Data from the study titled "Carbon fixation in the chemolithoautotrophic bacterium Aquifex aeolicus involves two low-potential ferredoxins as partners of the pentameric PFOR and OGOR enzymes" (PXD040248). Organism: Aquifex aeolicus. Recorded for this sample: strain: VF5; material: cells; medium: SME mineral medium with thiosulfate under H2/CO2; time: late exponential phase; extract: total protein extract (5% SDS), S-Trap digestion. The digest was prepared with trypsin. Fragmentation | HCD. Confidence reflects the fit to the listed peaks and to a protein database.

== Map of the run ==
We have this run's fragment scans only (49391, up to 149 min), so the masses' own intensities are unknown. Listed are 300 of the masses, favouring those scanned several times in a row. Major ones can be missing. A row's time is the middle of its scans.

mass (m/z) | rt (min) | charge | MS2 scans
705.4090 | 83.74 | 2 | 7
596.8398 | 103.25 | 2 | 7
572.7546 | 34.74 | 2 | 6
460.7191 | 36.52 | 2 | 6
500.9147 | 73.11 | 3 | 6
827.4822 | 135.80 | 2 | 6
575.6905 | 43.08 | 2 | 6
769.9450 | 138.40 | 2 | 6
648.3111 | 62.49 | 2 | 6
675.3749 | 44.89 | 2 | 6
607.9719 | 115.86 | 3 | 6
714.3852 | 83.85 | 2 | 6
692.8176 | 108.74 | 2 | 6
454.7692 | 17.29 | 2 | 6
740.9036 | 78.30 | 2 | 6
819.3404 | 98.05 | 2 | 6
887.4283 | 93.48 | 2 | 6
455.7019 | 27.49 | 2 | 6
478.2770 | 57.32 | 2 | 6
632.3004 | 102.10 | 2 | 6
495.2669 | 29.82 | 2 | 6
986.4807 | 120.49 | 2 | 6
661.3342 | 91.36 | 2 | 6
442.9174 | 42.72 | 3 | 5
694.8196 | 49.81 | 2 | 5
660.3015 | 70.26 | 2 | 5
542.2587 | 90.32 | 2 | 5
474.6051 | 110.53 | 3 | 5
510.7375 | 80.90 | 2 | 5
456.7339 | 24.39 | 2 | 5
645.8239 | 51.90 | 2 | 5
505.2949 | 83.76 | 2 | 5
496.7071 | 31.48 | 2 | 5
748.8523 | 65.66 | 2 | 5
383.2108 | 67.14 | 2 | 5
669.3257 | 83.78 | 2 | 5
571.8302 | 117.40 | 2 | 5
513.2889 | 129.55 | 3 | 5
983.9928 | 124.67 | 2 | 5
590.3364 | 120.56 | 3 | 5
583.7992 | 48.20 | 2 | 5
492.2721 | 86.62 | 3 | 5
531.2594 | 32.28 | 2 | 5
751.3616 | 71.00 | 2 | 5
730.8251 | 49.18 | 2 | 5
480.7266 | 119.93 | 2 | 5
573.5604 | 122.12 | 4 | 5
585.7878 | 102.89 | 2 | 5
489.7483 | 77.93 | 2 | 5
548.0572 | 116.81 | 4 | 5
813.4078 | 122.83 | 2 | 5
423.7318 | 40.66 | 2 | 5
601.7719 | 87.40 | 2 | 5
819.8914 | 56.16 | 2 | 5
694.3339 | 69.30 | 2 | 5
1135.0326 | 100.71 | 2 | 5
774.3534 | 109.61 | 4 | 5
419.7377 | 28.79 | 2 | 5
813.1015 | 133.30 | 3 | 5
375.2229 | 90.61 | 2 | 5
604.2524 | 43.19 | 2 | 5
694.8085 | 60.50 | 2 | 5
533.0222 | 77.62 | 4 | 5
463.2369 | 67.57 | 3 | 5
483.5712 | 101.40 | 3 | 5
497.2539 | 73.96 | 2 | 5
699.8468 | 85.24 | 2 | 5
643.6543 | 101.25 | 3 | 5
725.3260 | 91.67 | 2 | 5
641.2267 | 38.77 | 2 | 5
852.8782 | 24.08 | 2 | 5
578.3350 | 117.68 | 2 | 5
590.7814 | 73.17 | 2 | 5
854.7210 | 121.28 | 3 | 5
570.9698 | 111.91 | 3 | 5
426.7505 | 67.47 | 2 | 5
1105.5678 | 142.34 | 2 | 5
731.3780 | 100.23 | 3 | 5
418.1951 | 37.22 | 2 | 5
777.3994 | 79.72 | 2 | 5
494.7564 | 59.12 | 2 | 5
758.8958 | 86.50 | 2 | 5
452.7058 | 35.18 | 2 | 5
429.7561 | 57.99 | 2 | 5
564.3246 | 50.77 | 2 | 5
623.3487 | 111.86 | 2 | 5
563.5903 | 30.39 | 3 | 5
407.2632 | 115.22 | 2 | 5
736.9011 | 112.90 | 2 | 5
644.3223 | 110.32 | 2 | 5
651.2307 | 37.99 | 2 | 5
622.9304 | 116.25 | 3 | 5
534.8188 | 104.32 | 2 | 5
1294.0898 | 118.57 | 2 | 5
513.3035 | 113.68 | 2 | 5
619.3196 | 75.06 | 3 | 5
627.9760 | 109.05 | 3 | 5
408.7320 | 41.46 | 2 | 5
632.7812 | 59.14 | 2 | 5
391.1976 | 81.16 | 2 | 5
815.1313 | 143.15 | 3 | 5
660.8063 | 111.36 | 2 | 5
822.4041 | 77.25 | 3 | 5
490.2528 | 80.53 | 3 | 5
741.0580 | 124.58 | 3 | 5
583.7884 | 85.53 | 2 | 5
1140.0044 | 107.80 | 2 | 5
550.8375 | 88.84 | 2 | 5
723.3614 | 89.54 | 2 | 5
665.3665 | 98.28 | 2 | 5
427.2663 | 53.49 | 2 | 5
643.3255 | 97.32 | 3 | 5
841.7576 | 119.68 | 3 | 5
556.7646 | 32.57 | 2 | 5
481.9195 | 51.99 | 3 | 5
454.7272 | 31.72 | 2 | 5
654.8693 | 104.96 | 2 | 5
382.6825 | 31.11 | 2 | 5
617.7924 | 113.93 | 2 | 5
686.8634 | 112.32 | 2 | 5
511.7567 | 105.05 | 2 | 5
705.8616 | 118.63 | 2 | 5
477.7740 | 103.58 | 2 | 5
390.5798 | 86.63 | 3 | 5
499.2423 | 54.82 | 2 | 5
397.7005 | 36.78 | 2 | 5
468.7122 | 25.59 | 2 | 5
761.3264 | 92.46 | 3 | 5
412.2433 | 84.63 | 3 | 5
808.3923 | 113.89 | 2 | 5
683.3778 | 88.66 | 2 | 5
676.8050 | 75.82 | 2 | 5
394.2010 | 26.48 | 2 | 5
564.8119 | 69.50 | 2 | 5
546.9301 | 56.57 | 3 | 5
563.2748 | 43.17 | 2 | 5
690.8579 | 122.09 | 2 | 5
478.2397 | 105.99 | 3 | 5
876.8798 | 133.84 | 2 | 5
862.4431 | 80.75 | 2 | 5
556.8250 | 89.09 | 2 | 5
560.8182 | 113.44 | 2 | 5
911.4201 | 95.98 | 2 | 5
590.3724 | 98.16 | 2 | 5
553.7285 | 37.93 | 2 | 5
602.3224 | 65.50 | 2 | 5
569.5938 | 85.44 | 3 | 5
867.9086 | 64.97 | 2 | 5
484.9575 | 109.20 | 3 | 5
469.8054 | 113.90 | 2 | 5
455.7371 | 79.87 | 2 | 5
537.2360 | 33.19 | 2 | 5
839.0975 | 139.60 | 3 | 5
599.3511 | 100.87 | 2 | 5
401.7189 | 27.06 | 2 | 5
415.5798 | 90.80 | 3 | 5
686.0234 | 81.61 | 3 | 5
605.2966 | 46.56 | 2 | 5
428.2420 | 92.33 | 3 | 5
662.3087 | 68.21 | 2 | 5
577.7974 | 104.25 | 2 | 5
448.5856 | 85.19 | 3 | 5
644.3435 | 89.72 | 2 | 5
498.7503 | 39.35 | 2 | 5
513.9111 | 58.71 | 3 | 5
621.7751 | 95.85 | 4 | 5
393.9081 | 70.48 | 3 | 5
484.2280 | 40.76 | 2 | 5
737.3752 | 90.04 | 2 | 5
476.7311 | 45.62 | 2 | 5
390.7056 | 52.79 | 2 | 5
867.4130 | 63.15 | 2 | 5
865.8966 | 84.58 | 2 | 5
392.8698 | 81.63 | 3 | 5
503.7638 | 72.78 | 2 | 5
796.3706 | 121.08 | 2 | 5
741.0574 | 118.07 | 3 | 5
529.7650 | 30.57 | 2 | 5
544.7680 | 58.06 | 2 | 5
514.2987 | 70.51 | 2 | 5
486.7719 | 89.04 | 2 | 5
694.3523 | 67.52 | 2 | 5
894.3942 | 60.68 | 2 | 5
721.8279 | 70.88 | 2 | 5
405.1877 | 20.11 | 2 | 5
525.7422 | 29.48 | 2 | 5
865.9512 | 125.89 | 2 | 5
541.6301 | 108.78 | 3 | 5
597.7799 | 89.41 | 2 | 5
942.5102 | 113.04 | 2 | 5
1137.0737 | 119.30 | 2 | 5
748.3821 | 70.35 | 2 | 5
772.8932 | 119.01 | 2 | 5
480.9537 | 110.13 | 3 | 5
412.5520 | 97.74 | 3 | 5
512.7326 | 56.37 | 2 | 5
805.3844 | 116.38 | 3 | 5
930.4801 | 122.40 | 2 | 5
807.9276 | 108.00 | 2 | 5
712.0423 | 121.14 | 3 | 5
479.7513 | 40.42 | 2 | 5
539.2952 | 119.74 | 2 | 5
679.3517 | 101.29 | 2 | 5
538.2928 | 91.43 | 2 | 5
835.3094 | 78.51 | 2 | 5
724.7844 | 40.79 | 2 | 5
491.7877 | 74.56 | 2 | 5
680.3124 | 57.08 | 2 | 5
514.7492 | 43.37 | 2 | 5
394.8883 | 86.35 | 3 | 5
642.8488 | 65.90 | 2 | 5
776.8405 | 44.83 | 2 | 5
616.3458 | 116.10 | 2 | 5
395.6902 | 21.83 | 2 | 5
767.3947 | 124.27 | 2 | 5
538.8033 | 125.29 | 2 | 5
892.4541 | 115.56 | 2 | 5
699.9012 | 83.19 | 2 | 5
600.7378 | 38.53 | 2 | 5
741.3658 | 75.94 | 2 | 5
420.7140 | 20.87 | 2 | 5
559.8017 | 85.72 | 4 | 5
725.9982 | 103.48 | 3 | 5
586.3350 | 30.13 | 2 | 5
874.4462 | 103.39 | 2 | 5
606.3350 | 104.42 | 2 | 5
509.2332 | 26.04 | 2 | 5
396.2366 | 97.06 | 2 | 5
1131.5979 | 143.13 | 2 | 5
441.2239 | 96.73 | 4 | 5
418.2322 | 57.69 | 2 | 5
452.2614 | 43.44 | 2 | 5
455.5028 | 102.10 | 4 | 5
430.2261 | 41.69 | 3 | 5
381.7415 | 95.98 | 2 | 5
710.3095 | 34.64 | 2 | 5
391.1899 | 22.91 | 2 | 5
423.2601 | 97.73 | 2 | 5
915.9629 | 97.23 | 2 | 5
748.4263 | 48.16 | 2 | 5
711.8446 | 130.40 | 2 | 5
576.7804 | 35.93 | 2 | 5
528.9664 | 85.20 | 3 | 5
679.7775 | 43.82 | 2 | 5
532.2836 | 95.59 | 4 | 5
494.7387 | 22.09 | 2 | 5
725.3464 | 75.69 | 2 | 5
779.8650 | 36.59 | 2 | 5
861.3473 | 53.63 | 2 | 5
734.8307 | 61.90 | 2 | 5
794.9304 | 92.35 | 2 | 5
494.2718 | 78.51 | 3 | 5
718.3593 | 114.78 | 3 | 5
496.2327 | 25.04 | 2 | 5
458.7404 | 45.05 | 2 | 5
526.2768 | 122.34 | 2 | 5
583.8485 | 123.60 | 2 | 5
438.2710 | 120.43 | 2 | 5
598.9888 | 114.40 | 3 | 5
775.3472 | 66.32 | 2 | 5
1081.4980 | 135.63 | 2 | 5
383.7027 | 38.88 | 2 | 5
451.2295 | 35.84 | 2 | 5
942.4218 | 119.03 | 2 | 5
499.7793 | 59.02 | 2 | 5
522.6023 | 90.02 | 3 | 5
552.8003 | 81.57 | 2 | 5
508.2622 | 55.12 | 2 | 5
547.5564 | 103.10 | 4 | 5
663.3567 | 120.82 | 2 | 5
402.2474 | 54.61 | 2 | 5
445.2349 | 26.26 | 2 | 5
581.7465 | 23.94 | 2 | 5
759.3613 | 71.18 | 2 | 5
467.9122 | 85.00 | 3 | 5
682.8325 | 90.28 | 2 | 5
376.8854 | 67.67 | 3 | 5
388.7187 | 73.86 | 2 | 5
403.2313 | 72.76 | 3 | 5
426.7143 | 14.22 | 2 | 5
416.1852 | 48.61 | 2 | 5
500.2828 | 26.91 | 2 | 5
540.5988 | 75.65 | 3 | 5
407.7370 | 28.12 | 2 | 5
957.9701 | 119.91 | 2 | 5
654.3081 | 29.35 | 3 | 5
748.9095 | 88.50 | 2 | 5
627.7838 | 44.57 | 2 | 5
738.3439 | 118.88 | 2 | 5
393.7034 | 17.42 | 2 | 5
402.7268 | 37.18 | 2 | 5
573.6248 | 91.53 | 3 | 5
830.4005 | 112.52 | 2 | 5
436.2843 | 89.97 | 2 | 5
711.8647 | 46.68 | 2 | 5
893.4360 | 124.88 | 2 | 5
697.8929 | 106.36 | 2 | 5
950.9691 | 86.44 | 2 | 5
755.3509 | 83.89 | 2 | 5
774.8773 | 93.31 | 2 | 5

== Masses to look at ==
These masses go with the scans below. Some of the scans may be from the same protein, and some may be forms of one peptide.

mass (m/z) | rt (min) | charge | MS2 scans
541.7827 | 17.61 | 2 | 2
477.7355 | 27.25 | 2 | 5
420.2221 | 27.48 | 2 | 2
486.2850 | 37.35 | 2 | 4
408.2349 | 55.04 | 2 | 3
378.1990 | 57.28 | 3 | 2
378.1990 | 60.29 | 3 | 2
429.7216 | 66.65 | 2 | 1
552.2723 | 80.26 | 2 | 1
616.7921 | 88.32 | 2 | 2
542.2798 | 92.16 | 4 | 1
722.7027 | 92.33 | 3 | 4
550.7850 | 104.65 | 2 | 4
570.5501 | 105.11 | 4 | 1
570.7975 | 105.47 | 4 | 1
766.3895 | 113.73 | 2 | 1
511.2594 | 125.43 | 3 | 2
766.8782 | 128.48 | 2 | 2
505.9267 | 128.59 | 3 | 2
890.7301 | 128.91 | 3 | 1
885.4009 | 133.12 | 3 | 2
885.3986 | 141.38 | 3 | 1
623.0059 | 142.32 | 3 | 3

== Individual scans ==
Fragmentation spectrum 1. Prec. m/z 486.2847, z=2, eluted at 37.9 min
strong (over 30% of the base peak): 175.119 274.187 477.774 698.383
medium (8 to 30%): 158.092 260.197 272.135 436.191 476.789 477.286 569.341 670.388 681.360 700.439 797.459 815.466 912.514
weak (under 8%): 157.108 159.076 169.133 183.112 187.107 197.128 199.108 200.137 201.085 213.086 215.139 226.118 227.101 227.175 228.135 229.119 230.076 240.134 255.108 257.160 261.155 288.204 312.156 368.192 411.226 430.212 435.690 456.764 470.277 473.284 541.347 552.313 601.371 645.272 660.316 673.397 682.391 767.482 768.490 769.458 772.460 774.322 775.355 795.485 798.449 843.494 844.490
Match: RDVVVEVR, almost certain
Interpreted peaks:
157.11 → y1-H2O
158.09 → y1-NH3
175.12 → y1
229.12 → internal VE
255.11 → b2-NH3
257.16 → y2-NH3
272.14 → b2
274.19 → y2
470.28 → b4
477.29 → p-H2O++
477.77 → p-NH3++
541.35 → a5
552.31 → b5-NH3
569.34 → b5
601.37 → y5
670.39 → a6
681.36 → b6-NH3
698.38 → b6
700.44 → y6
769.46 → a7
797.46 → b7
798.45 → y7-NH3
815.47 → y7

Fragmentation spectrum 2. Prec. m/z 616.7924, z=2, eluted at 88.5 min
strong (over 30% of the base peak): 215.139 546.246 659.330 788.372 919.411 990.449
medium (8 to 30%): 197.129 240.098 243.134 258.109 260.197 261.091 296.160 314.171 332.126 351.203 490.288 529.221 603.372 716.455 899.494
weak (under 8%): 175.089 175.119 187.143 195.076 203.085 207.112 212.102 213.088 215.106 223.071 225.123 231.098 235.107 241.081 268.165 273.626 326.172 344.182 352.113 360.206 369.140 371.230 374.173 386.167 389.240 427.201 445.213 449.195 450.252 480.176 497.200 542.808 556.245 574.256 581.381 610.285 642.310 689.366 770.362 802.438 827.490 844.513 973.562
Match: ELAMEIPNC[+57.0215]R, almost certain
Interpreted peaks:
175.09 → internal AM-CO
175.12 → y1
203.09 → internal AM
212.10 → internal PN
215.14 → a2
225.12 → b2-H2O
243.13 → b2
261.09 → internal ME
296.16 → b3-H2O
314.17 → b3
332.13 → internal AME
374.17 → internal MEI
427.20 → b4-H2O
445.21 → b4
449.20 → y3
529.22 → y4-NH3
546.25 → y4
556.25 → b5-H2O
574.26 → b5
659.33 → y5
770.36 → y6-H2O
788.37 → y6
919.41 → y7
990.45 → y8

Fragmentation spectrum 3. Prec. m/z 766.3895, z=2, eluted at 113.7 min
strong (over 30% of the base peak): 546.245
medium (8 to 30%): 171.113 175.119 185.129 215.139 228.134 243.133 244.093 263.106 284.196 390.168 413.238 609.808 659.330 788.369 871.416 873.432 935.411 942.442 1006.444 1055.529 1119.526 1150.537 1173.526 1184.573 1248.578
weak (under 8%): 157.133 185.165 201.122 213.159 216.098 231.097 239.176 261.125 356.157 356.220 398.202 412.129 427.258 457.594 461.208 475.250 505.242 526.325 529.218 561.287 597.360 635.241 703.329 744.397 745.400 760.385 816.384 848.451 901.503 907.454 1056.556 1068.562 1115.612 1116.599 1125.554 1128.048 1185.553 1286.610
Against scan 2, the neutral mass is about 299.19 Da heavier. Shared peaks include scan 2's y1, y4, y5 and y6. Moved by the same mass: scan 2's b4 to 744.40 (b7 here), b5 to 873.43 (b8 here).
Match: AVLELAM[+15.9949]EIPNC[+57.0215]R, highly likely
Interpreted peaks:
157.13 → internal LA-CO
171.11 → b2
175.12 → y1
185.13 → internal LA
185.17 → internal VL-CO
213.16 → internal VL
215.14 → internal LE-CO
243.13 → internal LE
284.20 → b3
356.22 → internal LEL
390.17 → internal M[+15.9949]EI
413.24 → b4
427.26 → internal LELA
461.21 → internal ELAM[+15.9949]
526.33 → b5
529.22 → y4-NH3
546.25 → y4
597.36 → b6
659.33 → y5
744.40 → b7
788.37 → y6
873.43 → b8
935.41 → y7
942.44 → y8-CH4SO
1006.44 → y8
1055.53 → y9-CH4SO
1119.53 → y9
1184.57 → y10-CH4SO
1248.58 → y10

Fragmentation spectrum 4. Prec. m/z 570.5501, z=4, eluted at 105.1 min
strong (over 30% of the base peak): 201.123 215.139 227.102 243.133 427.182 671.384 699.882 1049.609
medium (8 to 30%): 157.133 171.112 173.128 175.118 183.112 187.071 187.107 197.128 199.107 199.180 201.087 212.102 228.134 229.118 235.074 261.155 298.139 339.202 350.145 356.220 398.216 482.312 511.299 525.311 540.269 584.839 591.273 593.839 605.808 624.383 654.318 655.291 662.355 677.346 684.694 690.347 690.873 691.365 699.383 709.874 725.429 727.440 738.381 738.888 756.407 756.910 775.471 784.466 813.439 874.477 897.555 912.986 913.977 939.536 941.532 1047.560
Match: IDPEAEINPNHPNLTILHNK, almost certain
Interpreted peaks:
201.12 → a2
229.12 → b2
261.16 → y2
298.14 → internal PEA
398.22 → y3
427.18 → internal PEAE
511.30 → y4
525.31 → y9++
540.27 → internal PEAEI
584.84 → y10-H2O++
593.84 → y10++
624.38 → y5
655.29 → b6
690.87 → y12-NH3++
699.38 → y12++
725.43 → y6
756.41 → y13++
756.91 → y13++ M+1
912.99 → y16++
1049.61 → y9

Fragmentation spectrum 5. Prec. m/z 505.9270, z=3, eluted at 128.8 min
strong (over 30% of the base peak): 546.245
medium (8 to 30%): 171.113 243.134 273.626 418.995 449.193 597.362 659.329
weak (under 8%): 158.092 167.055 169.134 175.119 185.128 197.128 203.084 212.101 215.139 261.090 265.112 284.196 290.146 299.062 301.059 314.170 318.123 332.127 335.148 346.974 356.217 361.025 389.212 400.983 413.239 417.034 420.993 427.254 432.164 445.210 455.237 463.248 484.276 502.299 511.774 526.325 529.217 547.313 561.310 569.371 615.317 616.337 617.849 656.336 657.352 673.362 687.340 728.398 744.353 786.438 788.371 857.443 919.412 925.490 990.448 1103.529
Relative to scan 3, the neutral mass is about 16.01 Da lighter. Recurring here: that scan's b3, b4, b5, b6, y1, y4, y5 and y6. Shifted by that mass: scan 3's b7 to 728.40, b8 to 857.44, y7 to 919.41, y8 to 990.45, y9 to 1103.53.
Match: AVLELAMEIPNC[+57.0215]R, almost certain
Interpreted peaks:
158.09 → y1-NH3
171.11 → b2
175.12 → y1
185.13 → internal LA
203.08 → internal AM
212.10 → internal PN
215.14 → internal LE-CO
243.13 → internal LE
261.09 → internal ME
265.11 → y4-NH3++
273.63 → y4++
284.20 → b3
314.17 → internal ELA
318.12 → y2-NH3
332.13 → internal AME
335.15 → y2
356.22 → internal LEL
413.24 → b4
427.25 → internal LELA
432.16 → y3-NH3
445.21 → internal ELAM
449.19 → y3
526.33 → b5
529.22 → y4-NH3
546.25 → y4
597.36 → b6
659.33 → y5
728.40 → b7
788.37 → y6
857.44 → b8
919.41 → y7
990.45 → y8
1103.53 → y9

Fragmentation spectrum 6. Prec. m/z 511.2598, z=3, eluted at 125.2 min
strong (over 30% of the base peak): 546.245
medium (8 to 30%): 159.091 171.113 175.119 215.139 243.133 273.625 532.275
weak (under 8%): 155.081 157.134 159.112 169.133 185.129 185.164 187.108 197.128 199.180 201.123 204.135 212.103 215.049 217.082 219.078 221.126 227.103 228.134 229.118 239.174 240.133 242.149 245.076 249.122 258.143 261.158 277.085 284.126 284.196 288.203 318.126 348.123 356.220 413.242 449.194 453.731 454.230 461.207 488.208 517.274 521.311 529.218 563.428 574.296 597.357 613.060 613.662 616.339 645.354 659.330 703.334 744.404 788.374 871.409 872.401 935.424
Same neutral mass as scan 3, at another charge, but 11 min later. The peaks in common include that scan's b3, b4, b6, b7, y1, y4, y5 and y6.
Match: AVLELAM[+15.9949]EIPNC[+57.0215]R, almost certain
Interpreted peaks:
157.13 → internal LA-CO
171.11 → b2
175.12 → y1
185.13 → internal LA
212.10 → internal PN
215.14 → internal LE-CO
219.08 → internal AM[+15.9949]
243.13 → internal LE
273.63 → y4++
277.09 → internal M[+15.9949]E
284.20 → b3
318.13 → y2-NH3
348.12 → internal AM[+15.9949]E
356.22 → internal LEL
413.24 → b4
449.19 → y3
454.23 → internal EIPN
461.21 → internal ELAM[+15.9949]
529.22 → y4-NH3
546.25 → y4
597.36 → b6
659.33 → y5
744.40 → b7
788.37 → y6
871.41 → y7-CH4SO

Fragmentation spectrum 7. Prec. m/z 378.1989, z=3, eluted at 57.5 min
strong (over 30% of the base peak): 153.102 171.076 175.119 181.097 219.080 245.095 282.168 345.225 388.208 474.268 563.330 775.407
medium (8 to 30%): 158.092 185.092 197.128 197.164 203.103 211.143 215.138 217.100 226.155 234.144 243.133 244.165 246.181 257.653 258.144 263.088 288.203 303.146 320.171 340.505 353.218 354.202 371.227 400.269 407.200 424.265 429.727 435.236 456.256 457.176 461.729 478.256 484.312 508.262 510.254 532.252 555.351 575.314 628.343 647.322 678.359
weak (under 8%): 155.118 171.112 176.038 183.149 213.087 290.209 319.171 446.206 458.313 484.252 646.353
Match: IPM[+15.9949]PDYRPK, almost certain
Interpreted peaks:
183.15 → a2
211.14 → b2
226.16 → y2-H2O
244.17 → y2
282.17 → y4++
340.51 → y8+++
388.21 → y6++
400.27 → y3
429.73 → y7-CH4SO++
457.18 → internal PM[+15.9949]PD
461.73 → y7++
478.26 → y8-CH4SO++
510.25 → y8++
532.25 → internal PDYR
563.33 → y4
678.36 → y5
775.41 → y6

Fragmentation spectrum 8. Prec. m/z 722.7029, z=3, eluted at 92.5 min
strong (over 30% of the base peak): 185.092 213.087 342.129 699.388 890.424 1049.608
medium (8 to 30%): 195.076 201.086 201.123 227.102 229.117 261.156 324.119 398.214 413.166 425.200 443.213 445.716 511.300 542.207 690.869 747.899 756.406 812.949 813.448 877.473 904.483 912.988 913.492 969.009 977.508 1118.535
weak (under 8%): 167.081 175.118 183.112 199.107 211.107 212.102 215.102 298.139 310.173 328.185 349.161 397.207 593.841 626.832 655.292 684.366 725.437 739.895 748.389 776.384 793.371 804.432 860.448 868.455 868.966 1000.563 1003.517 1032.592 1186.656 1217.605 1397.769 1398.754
Compared with scan 4, this peptide measures about 113.08 Da lighter. Recurring here: that scan's y3, y4, y6, y9, y10++, y12++, y13++ and y16++. Shifted by that mass: scan 4's b6 to 542.21 (b5 here).
Match: DPEAEINPNHPNLTILHNK, almost certain
Interpreted peaks:
185.09 → a2
195.08 → b2-H2O
199.11 → internal PE-CO
201.09 → internal EA
212.10 → internal NP
213.09 → b2
227.10 → internal PE
261.16 → y2
298.14 → internal PEA
324.12 → b3-H2O
342.13 → b3
349.16 → internal PNH
398.21 → y3
413.17 → b4
443.21 → internal EAEI
511.30 → y4
542.21 → b5
593.84 → y10++
655.29 → b6
690.87 → y12-NH3++
699.39 → y12++
725.44 → y6
747.90 → y13-NH3++
756.41 → y13++
804.43 → y14-NH3++
812.95 → y14++
813.45 → y14++ M+1
877.47 → y15++
904.48 → y16-NH3++
912.99 → y16++
913.49 → y16++ M+1
977.51 → y17++
1049.61 → y9
1397.77 → y12

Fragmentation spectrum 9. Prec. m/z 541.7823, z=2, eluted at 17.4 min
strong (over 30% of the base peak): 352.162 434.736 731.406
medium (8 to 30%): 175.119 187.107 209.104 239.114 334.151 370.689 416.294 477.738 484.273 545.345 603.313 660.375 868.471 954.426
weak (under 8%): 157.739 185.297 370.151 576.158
Match: DVHADEIRK, almost certain
Interpreted peaks:
187.11 → a2
209.10 → internal HA
334.15 → b3-H2O
352.16 → b3
416.29 → y3
434.74 → y7++
484.27 → y8++
545.35 → y4
660.38 → y5
731.41 → y6
868.47 → y7

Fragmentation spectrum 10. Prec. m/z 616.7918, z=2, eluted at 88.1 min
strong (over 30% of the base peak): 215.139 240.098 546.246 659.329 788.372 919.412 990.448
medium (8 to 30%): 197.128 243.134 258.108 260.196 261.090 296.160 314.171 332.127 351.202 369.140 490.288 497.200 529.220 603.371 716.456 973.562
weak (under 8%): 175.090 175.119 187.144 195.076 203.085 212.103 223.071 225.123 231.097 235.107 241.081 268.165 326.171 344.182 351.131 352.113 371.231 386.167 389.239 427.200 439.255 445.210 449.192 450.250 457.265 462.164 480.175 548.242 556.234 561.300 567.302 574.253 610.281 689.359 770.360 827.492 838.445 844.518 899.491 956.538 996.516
The same precursor as scan 2 and at about the same time. Shared peaks include scan 2's b5, y1, y3, y4, y5, y6, y7 and y8.
Match: ELAMEIPNC[+57.0215]R, almost certain
Interpreted peaks:
175.09 → internal AM-CO
175.12 → y1
203.09 → internal AM
212.10 → internal PN
215.14 → a2
225.12 → b2-H2O
243.13 → b2
261.09 → internal ME
296.16 → b3-H2O
314.17 → b3
332.13 → internal AME
427.20 → b4-H2O
445.21 → b4
449.19 → y3
529.22 → y4-NH3
546.25 → y4
574.25 → b5
659.33 → y5
770.36 → y6-H2O
788.37 → y6
919.41 → y7
990.45 → y8

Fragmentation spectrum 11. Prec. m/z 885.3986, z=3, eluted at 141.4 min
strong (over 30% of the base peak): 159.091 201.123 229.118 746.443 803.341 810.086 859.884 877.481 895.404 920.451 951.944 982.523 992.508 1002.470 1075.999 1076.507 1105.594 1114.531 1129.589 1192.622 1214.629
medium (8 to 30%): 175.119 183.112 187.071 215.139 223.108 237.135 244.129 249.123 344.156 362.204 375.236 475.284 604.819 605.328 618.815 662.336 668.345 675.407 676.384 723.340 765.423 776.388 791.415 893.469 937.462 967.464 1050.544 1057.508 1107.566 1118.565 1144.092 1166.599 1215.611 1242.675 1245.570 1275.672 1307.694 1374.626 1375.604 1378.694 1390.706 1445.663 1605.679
Match: AGTNC[+57.0215]FTIALC[+57.0215]AEMGHEDAMVSLR, almost certain
Interpreted peaks:
175.12 → y1
344.16 → b4
375.24 → y3
676.38 → y6
791.42 → y7
803.34 → y14++
859.88 → y15++
895.40 → y16++
920.45 → y8
951.94 → y17++
1002.47 → y18++
1057.51 → y9
1076.00 → y19++
1076.51 → y19++ M+1
1114.53 → y10
1245.57 → y11
1374.63 → y12
1445.66 → y13
1605.68 → y14
Likely interfering peptide: EVPPELQDKEIWSIDMASLLAGSK (3+), giving b2 229.12, y4 362.20, y5 475.28, y7 675.41, y8 746.44, y9 877.48, y10 992.51, y11 1105.59, y12 1192.62, y13 1378.69

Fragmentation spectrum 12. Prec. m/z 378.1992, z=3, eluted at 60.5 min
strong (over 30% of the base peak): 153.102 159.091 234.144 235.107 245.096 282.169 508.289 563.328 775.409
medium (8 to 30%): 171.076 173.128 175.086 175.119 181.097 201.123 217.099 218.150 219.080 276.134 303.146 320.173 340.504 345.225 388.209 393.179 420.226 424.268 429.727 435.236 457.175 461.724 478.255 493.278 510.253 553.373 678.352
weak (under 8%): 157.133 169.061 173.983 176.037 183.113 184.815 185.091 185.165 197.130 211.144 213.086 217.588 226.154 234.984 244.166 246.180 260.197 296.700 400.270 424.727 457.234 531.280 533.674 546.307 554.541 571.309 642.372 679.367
The same precursor as scan 7, but 3 min later. Shared peaks include scan 7's y4, y4++, y5, y6, y6++, y7++, y8++ and y8+++.
Match: IPM[+15.9949]PDYRPK, almost certain
Interpreted peaks:
211.14 → b2
226.15 → y2-H2O
244.17 → y2
282.17 → y4++
340.50 → y8+++
388.21 → y6++
400.27 → y3
429.73 → y7-CH4SO++
457.18 → internal PM[+15.9949]PD
461.72 → y7++
478.26 → y8-CH4SO++
510.25 → y8++
546.31 → y4-NH3
563.33 → y4
678.35 → y5
775.41 → y6

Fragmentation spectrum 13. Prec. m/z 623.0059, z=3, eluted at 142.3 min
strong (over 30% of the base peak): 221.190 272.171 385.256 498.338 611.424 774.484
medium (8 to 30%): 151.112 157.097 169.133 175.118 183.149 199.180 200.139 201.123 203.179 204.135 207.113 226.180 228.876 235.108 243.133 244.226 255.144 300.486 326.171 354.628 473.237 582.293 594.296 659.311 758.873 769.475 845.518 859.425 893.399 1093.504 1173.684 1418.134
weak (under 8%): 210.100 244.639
Match: ISPLDFGEYAYLLIPR, almost certain
Interpreted peaks:
175.12 → y1
201.12 → b2
207.11 → internal YA-CO
235.11 → internal YA
255.14 → y2-NH3
272.17 → y2
326.17 → internal PLD
385.26 → y3
473.24 → internal PLDF
498.34 → y4
611.42 → y5
774.48 → y6
845.52 → y7
859.43 → b8
1093.50 → b10

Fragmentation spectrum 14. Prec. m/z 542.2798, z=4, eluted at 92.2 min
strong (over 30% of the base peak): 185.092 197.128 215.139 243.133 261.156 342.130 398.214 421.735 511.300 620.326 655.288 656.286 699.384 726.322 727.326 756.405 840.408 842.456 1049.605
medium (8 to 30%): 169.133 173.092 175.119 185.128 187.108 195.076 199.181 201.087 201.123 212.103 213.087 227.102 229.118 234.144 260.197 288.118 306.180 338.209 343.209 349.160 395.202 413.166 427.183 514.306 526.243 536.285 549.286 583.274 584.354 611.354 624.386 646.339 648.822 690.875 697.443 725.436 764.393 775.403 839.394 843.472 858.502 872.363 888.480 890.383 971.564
Same neutral mass as scan 8, in a different charge state and at about the same time. The peaks in common include scan 8's b6, y2, y3, y4, y6, y9, y12++ and y13++.
Match: DPEAEINPNHPNLTILHNK, almost certain
Interpreted peaks:
185.09 → a2
195.08 → b2-H2O
213.09 → b2
261.16 → y2
342.13 → b3
349.16 → internal PNH
398.21 → y3
413.17 → b4
427.18 → internal PEAE
511.30 → y4
624.39 → y5
655.29 → b6
656.29 → b12-NH3++
690.88 → y12-NH3++
699.38 → y12++
725.44 → y6
756.41 → y13++
1049.61 → y9

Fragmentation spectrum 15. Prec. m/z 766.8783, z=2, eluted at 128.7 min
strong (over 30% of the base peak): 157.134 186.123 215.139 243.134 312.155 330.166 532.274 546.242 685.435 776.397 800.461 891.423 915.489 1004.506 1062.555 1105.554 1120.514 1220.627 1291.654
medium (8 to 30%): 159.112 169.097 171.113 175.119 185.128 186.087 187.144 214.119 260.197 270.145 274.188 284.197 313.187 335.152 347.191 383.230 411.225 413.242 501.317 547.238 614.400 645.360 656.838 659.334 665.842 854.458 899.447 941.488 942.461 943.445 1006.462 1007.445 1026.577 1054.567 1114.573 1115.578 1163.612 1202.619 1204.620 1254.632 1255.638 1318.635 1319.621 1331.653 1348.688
Match: none found

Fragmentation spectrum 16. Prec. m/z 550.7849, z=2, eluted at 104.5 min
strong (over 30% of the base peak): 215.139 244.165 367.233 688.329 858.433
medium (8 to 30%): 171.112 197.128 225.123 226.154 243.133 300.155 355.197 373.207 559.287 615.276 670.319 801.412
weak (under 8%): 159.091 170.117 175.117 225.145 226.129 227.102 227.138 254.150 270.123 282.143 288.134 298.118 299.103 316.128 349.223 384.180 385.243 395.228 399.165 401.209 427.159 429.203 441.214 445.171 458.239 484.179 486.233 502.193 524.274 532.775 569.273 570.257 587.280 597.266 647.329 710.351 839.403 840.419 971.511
Match: ELGIEWEPK, almost certain
Interpreted peaks:
159.09 → imm. W
171.11 → internal LG
215.14 → a2
225.12 → b2-H2O
226.13 → b2-H2O M+1
226.15 → y2-H2O
227.10 → internal EP
227.14 → y2-NH3
243.13 → b2
244.17 → y2
282.14 → b3-H2O
288.13 → internal EW-CO
298.12 → internal EW-H2O
300.16 → b3
316.13 → internal EW
355.20 → y3-H2O
373.21 → y3
395.23 → b4-H2O
401.21 → y6++
427.16 → internal EWE-H2O
445.17 → internal EWE
486.23 → internal GIEW
524.27 → b5-H2O
559.29 → y4
670.32 → y5-H2O
688.33 → y5
710.35 → b6-H2O
801.41 → y6
840.42 → y7-H2O
858.43 → y7
971.51 → y8

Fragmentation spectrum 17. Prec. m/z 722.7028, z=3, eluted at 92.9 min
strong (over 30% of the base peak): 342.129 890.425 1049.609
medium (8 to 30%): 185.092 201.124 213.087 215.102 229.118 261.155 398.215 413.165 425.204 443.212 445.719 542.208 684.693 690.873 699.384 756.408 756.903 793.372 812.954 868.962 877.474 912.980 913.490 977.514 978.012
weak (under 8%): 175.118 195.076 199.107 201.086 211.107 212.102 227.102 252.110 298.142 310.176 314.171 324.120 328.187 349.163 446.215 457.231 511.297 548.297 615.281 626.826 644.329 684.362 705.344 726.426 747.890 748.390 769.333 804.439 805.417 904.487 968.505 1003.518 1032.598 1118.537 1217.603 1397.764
The same precursor as scan 8 and at about the same time. Shared peaks include scan 8's y9, y12, y12++, y13++, y14++, y15++, y16++ and y17++.
Match: DPEAEINPNHPNLTILHNK, almost certain
Interpreted peaks:
185.09 → a2
195.08 → b2-H2O
199.11 → internal PE-CO
201.09 → internal EA
212.10 → internal NP
213.09 → b2
227.10 → internal PE
252.11 → internal NH
261.16 → y2
298.14 → internal PEA
314.17 → internal AEI
324.12 → b3-H2O
342.13 → b3
349.16 → internal PNH
398.22 → y3
413.17 → b4
443.21 → internal EAEI
446.22 → internal PNHP
511.30 → y4
542.21 → b5
684.36 → y18+++
684.69 → y18+++ M+1
690.87 → y12-NH3++
699.38 → y12++
747.89 → y13-NH3++
748.39 → y13-NH3++ M+1
756.41 → y13++
756.90 → y13++ M+1
769.33 → b7
804.44 → y14-NH3++
812.95 → y14++
868.96 → y15-NH3++
877.47 → y15++
904.49 → y16-NH3++
912.98 → y16++
968.51 → y17-H2O++
977.51 → y17++
978.01 → y17++ M+1
1032.60 → y9-NH3
1049.61 → y9
1397.76 → y12

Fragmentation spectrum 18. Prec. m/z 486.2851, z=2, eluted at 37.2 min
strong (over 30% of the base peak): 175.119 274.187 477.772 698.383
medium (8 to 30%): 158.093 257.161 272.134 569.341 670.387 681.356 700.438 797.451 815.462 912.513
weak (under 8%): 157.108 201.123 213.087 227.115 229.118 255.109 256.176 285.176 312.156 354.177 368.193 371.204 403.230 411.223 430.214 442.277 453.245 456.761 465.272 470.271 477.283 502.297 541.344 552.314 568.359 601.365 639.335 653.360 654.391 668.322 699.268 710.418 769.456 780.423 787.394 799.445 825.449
The same precursor as scan 1. Recurring here: scan 1's b5, b6, b7, y1, y2, y5, y6 and y7.
Match: RDVVVEVR, almost certain
Interpreted peaks:
157.11 → y1-H2O
158.09 → y1-NH3
175.12 → y1
201.12 → internal VE-CO
229.12 → internal VE
255.11 → b2-NH3
256.18 → y2-H2O
257.16 → y2-NH3
272.13 → b2
274.19 → y2
285.18 → b5++
354.18 → b3-NH3
371.20 → b3
403.23 → y3
442.28 → a4
453.25 → b4-NH3
470.27 → b4
477.28 → p-H2O++
477.77 → p-NH3++
502.30 → y4
541.34 → a5
552.31 → b5-NH3
569.34 → b5
601.37 → y5
670.39 → a6
681.36 → b6-NH3
698.38 → b6
700.44 → y6
769.46 → a7
780.42 → b7-NH3
797.45 → b7
815.46 → y7

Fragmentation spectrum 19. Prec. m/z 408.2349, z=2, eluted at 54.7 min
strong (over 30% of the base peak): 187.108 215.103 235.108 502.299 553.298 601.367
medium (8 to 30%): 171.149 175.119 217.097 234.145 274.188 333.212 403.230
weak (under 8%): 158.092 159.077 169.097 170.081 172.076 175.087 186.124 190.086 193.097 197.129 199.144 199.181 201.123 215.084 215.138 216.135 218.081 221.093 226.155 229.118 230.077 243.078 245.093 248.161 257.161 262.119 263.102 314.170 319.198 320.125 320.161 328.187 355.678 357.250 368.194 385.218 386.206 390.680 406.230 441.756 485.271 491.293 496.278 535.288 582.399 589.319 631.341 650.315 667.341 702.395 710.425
Compared with scan 1, the neutral mass is about 156.10 Da lighter. Shared peaks include that scan's y1, y2 and y5. Moved by the same mass: that scan's b4 to 314.17 (b3 here).
Match: DVVVEVR, almost certain
Interpreted peaks:
158.09 → y1-NH3
171.15 → internal VV-CO
175.12 → y1
187.11 → a2
199.14 → internal VV
201.12 → internal VE-CO
215.10 → b2
229.12 → internal VE
257.16 → y2-NH3
274.19 → y2
314.17 → b3
328.19 → internal VVE
385.22 → y3-H2O
386.21 → y3-NH3
403.23 → y3
485.27 → y4-NH3
502.30 → y4
601.37 → y5
Likely interfering peptide: DFGYVSK (2+), giving y2 234.15, b2 263.10, b3 320.13, y3 333.21, y4 496.28, y5 553.30

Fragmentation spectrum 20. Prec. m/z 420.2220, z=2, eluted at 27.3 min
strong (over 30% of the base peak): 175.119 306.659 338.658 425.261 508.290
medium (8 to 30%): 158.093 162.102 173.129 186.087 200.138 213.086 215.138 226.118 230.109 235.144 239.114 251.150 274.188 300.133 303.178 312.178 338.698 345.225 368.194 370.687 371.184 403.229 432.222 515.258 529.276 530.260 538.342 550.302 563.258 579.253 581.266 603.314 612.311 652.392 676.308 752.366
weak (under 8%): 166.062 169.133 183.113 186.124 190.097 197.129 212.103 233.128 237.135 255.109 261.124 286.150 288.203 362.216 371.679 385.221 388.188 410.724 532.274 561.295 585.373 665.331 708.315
Match: VHADEIR, almost certain
Interpreted peaks:
158.09 → y1-NH3
175.12 → y1
212.10 → b4++
237.14 → b2
288.20 → y2
370.69 → y6++
532.27 → y4
603.31 → y5
665.33 → b6

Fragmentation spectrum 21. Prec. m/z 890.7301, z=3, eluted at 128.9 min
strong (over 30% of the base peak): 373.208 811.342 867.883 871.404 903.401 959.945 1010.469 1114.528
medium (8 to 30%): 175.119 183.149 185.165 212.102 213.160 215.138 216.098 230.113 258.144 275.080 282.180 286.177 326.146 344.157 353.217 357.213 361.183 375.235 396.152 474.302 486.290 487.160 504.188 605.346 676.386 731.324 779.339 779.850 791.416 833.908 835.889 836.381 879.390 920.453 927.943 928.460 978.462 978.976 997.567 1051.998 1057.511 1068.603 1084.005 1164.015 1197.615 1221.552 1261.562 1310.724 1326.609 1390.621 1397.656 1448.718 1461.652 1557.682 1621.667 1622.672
Compared with scan 11, the neutral mass is about 15.99 Da heavier. The peaks in common include scan 11's b4, y1, y3, y6, y7, y8, y9 and y10. Moved by the same mass, divided by the ion's charge: that scan's y11 to 1261.56, y12 to 1390.62, y13 to 1461.65, y14 to 1621.67, y14++ to 811.34.
Match: AGTNC[+57.0215]FTIALC[+57.0215]AEM[+15.9949]GHEDAMVSLR, almost certain
Interpreted peaks:
175.12 → y1
212.10 → b3-H2O
215.14 → internal TI
216.10 → internal TN
230.11 → b3
275.08 → internal NC[+57.0215]
286.18 → internal TIA
326.15 → b4-H2O
344.16 → b4
375.24 → y3
474.30 → y4
487.16 → b5-NH3
504.19 → b5
605.35 → y5
676.39 → y6
731.32 → y13++
779.34 → y14-CH4SO++
791.42 → y7
811.34 → y14++
835.89 → y15-CH4SO++
867.88 → y15++
871.40 → y16-CH4SO++
903.40 → y16++
920.45 → y8
927.94 → y17-CH4SO++
959.95 → y17++
1010.47 → y18++
1052.00 → y19-CH4SO++
1057.51 → y9
1084.01 → y19++
1114.53 → y10
1164.02 → y20++
1261.56 → y11
1326.61 → y12-CH4SO
1390.62 → y12
1397.66 → y13-CH4SO
1461.65 → y13
1557.68 → y14-CH4SO
1621.67 → y14
1622.67 → y14 M+1
Likely interfering peptide: IVSVALEAGANAVVIPEK (2+), giving b2 213.16, y3 373.21, y4 486.29, y10 997.57, y11 1068.60, y13 1310.72

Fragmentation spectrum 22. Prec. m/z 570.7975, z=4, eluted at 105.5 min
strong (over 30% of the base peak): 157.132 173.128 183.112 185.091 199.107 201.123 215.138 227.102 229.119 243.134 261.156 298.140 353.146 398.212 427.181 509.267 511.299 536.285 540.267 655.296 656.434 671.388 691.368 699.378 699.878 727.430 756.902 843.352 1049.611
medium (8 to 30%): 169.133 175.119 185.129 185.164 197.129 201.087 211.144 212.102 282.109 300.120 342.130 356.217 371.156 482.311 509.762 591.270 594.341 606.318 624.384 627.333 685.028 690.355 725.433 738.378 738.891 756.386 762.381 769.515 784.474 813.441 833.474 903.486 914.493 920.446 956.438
Relative to scan 4, the neutral mass is about 0.99 Da heavier. Shared peaks include that scan's b2, b6, y2, y3, y4, y5, y6 and y9. Shifted by that mass, divided by the ion's charge: scan 4's y12++ to 699.88, y13++ to 756.90.
Match: IDPEAEINPN[+0.9840]HPNLTILHNK, about even; else IDPEAEIN[+0.9840]PNHPNLTILHNK, less likely
Localization is not certain.
Interpreted peaks (first sequence):
201.12 → a2
229.12 → b2
261.16 → y2
298.14 → internal PEA
342.13 → internal DPE
398.21 → y3
427.18 → internal PEAE
511.30 → y4
540.27 → internal PEAEI
624.38 → y5
655.30 → b6
691.37 → y12-NH3++
699.88 → y12++
725.43 → y6
756.90 → y13++
813.44 → y14++
1049.61 → y9

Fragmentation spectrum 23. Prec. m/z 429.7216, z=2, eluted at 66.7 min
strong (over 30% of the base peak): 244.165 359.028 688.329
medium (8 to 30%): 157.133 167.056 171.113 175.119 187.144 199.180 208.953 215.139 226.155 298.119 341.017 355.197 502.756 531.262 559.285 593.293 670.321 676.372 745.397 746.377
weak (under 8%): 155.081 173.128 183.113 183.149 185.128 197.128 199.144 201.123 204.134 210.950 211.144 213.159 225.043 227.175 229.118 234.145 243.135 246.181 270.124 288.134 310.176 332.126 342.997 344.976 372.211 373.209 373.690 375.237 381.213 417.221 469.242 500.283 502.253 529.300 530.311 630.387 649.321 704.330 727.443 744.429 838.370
Relative to scan 16, the neutral mass is about 242.13 Da lighter. The peaks in common include that scan's y2, y3, y4 and y5.
Match: GIEWEPK, highly likely
Interpreted peaks:
171.11 → b2
226.16 → y2-H2O
244.17 → y2
355.20 → y3-H2O
373.21 → y3
559.29 → y4
670.32 → y5-H2O
688.33 → y5

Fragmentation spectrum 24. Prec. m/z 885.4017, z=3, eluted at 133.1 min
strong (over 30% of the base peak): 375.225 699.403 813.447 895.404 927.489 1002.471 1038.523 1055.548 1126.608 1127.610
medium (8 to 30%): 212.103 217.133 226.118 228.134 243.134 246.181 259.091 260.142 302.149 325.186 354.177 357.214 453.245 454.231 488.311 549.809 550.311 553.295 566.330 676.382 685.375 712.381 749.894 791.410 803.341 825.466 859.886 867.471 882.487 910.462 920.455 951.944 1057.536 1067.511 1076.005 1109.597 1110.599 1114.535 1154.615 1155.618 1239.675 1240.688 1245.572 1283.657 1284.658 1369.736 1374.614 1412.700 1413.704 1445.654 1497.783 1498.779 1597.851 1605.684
Same precursor as scan 11, but 8 min earlier. Shared peaks include scan 11's y13, y14, y14++, y15++, y16++, y17++, y18++ and y19++.
Match: AGTNC[+57.0215]FTIALC[+57.0215]AEMGHEDAMVSLR, almost certain
Interpreted peaks:
212.10 → b3-H2O
676.38 → y6
791.41 → y7
803.34 → y14++
859.89 → y15++
895.40 → y16++
920.46 → y8
951.94 → y17++
1002.47 → y18++
1076.01 → y19++
1114.54 → y10
1245.57 → y11
1374.61 → y12
1445.65 → y13
1605.68 → y14
Likely interfering peptide: MKPQQVLGPFIEEVQNNPNIEVK (3+), giving y2 246.18, b2 260.14, y3 375.23, y4 488.31, y6 699.40, b6 712.38, y7 813.45, b7 825.47, b8 882.49, y8 927.49, y9 1055.55, b10 1126.61, y10 1154.62, y11 1283.66, y12 1412.70, b13 1497.78

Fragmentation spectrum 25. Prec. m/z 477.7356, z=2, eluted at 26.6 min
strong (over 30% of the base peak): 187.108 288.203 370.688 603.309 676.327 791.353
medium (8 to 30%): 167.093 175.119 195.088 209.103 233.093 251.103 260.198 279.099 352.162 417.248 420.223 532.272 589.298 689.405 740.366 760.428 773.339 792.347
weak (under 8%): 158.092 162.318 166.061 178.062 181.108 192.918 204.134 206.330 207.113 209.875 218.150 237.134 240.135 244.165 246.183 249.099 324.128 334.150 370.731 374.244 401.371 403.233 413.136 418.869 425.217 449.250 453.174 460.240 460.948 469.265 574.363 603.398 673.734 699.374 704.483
Compared with scan 20, this peptide measures about 115.03 Da heavier. Recurring here: that scan's y1, y2, y4, y5 and y6++. Shifted by that mass: scan 20's b2 to 352.16 (b3 here).
Match: DVHADEIR, almost certain
Interpreted peaks:
158.09 → y1-NH3
175.12 → y1
181.11 → internal HA-CO
187.11 → a2
209.10 → internal HA
237.13 → internal VH
288.20 → y2
324.13 → internal HAD
334.15 → b3-H2O
352.16 → b3
370.69 → y6++
417.25 → y3
420.22 → y7++
453.17 → internal HADE
532.27 → y4
603.31 → y5
740.37 → y6

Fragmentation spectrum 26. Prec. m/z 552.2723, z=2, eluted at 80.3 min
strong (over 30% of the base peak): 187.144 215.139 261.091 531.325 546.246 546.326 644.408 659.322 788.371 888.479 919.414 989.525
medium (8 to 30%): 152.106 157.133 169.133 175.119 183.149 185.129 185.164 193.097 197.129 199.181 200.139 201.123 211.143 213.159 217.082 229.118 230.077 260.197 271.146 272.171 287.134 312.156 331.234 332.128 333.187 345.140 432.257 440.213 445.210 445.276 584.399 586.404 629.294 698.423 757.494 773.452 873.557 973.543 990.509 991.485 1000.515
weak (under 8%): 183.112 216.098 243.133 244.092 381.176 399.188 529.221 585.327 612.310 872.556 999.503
Compared with scan 10, this peptide measures about 129.04 Da lighter. Recurring here: that scan's y1, y4, y5, y6 and y7. Moved by the same mass: that scan's b3 to 185.13 (b2 here), b5 to 445.21 (b4 here).
Match: LAMEIPNC[+57.0215]R, almost certain
Interpreted peaks:
157.13 → a2
175.12 → y1
185.13 → b2
332.13 → internal AME
445.21 → b4
529.22 → y4-NH3
546.25 → y4
659.32 → y5
788.37 → y6
919.41 → y7

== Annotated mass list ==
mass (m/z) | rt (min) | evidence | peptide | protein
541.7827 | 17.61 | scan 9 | DVHADEIRK | 2-oxoglutarate:ferredoxin oxidoreductase (O67228)
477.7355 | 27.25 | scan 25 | DVHADEIR | 2-oxoglutarate:ferredoxin oxidoreductase (O67228)
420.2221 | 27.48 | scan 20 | VHADEIR | 2-oxoglutarate:ferredoxin oxidoreductase (O67228)
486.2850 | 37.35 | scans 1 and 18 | RDVVVEVR | 2-oxoglutarate:ferredoxin oxidoreductase (O67228)
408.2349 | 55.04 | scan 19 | DVVVEVR | 2-oxoglutarate:ferredoxin oxidoreductase (O67228)
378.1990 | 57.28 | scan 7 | IPM[+15.9949]PDYRPK | 2-oxoglutarate:ferredoxin oxidoreductase (O67228)
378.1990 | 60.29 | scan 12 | IPM[+15.9949]PDYRPK | 2-oxoglutarate:ferredoxin oxidoreductase (O67228)
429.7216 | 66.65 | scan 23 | GIEWEPK | 2-oxoglutarate:ferredoxin oxidoreductase (O67228)
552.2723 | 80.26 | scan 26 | LAMEIPNC[+57.0215]R | 2-oxoglutarate:ferredoxin oxidoreductase (O67228)
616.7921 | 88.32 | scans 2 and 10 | ELAMEIPNC[+57.0215]R | 2-oxoglutarate:ferredoxin oxidoreductase (O67228)
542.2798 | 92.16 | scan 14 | DPEAEINPNHPNLTILHNK | 2-oxoglutarate:ferredoxin oxidoreductase (O67228)
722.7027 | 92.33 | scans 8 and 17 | DPEAEINPNHPNLTILHNK | 2-oxoglutarate:ferredoxin oxidoreductase (O67228)
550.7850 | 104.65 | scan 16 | ELGIEWEPK | 2-oxoglutarate:ferredoxin oxidoreductase (O67228)
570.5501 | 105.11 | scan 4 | IDPEAEINPNHPNLTILHNK | 2-oxoglutarate:ferredoxin oxidoreductase (O67228)
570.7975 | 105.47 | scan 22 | IDPEAEINPN[+0.9840]HPNLTILHNK (site uncertain) | 2-oxoglutarate:ferredoxin oxidoreductase (O67228)
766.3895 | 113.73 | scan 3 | AVLELAM[+15.9949]EIPNC[+57.0215]R | 2-oxoglutarate:ferredoxin oxidoreductase (O67228)
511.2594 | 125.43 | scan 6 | AVLELAM[+15.9949]EIPNC[+57.0215]R | 2-oxoglutarate:ferredoxin oxidoreductase (O67228)
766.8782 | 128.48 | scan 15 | unassigned | -
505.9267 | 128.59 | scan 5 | AVLELAMEIPNC[+57.0215]R | 2-oxoglutarate:ferredoxin oxidoreductase (O67228)
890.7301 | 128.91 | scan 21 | AGTNC[+57.0215]FTIALC[+57.0215]AEM[+15.9949]GHEDAMVSLR | 2-oxoglutarate:ferredoxin oxidoreductase (O67228)
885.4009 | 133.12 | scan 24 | AGTNC[+57.0215]FTIALC[+57.0215]AEMGHEDAMVSLR | 2-oxoglutarate:ferredoxin oxidoreductase (O67228)
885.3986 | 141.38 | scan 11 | AGTNC[+57.0215]FTIALC[+57.0215]AEMGHEDAMVSLR | 2-oxoglutarate:ferredoxin oxidoreductase (O67228)
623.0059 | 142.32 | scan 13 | ISPLDFGEYAYLLIPR | 2-oxoglutarate:ferredoxin oxidoreductase (O67228)

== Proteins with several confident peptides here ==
- Scans 1, 2, 3, 4, 5, 6, 7, 8, 9, 10, 11, 12, 13, 14, 16, 17, 18, 19, 20, 21, 22, 23, 24, 25 and 26: 15 peptides of 2-oxoglutarate:ferredoxin oxidoreductase (aq_1166, O67228). These scans cover residues 85-97, 99-107, 111-130, 153-185, 187-194, 196-204 and 220-235 of its 244 residues.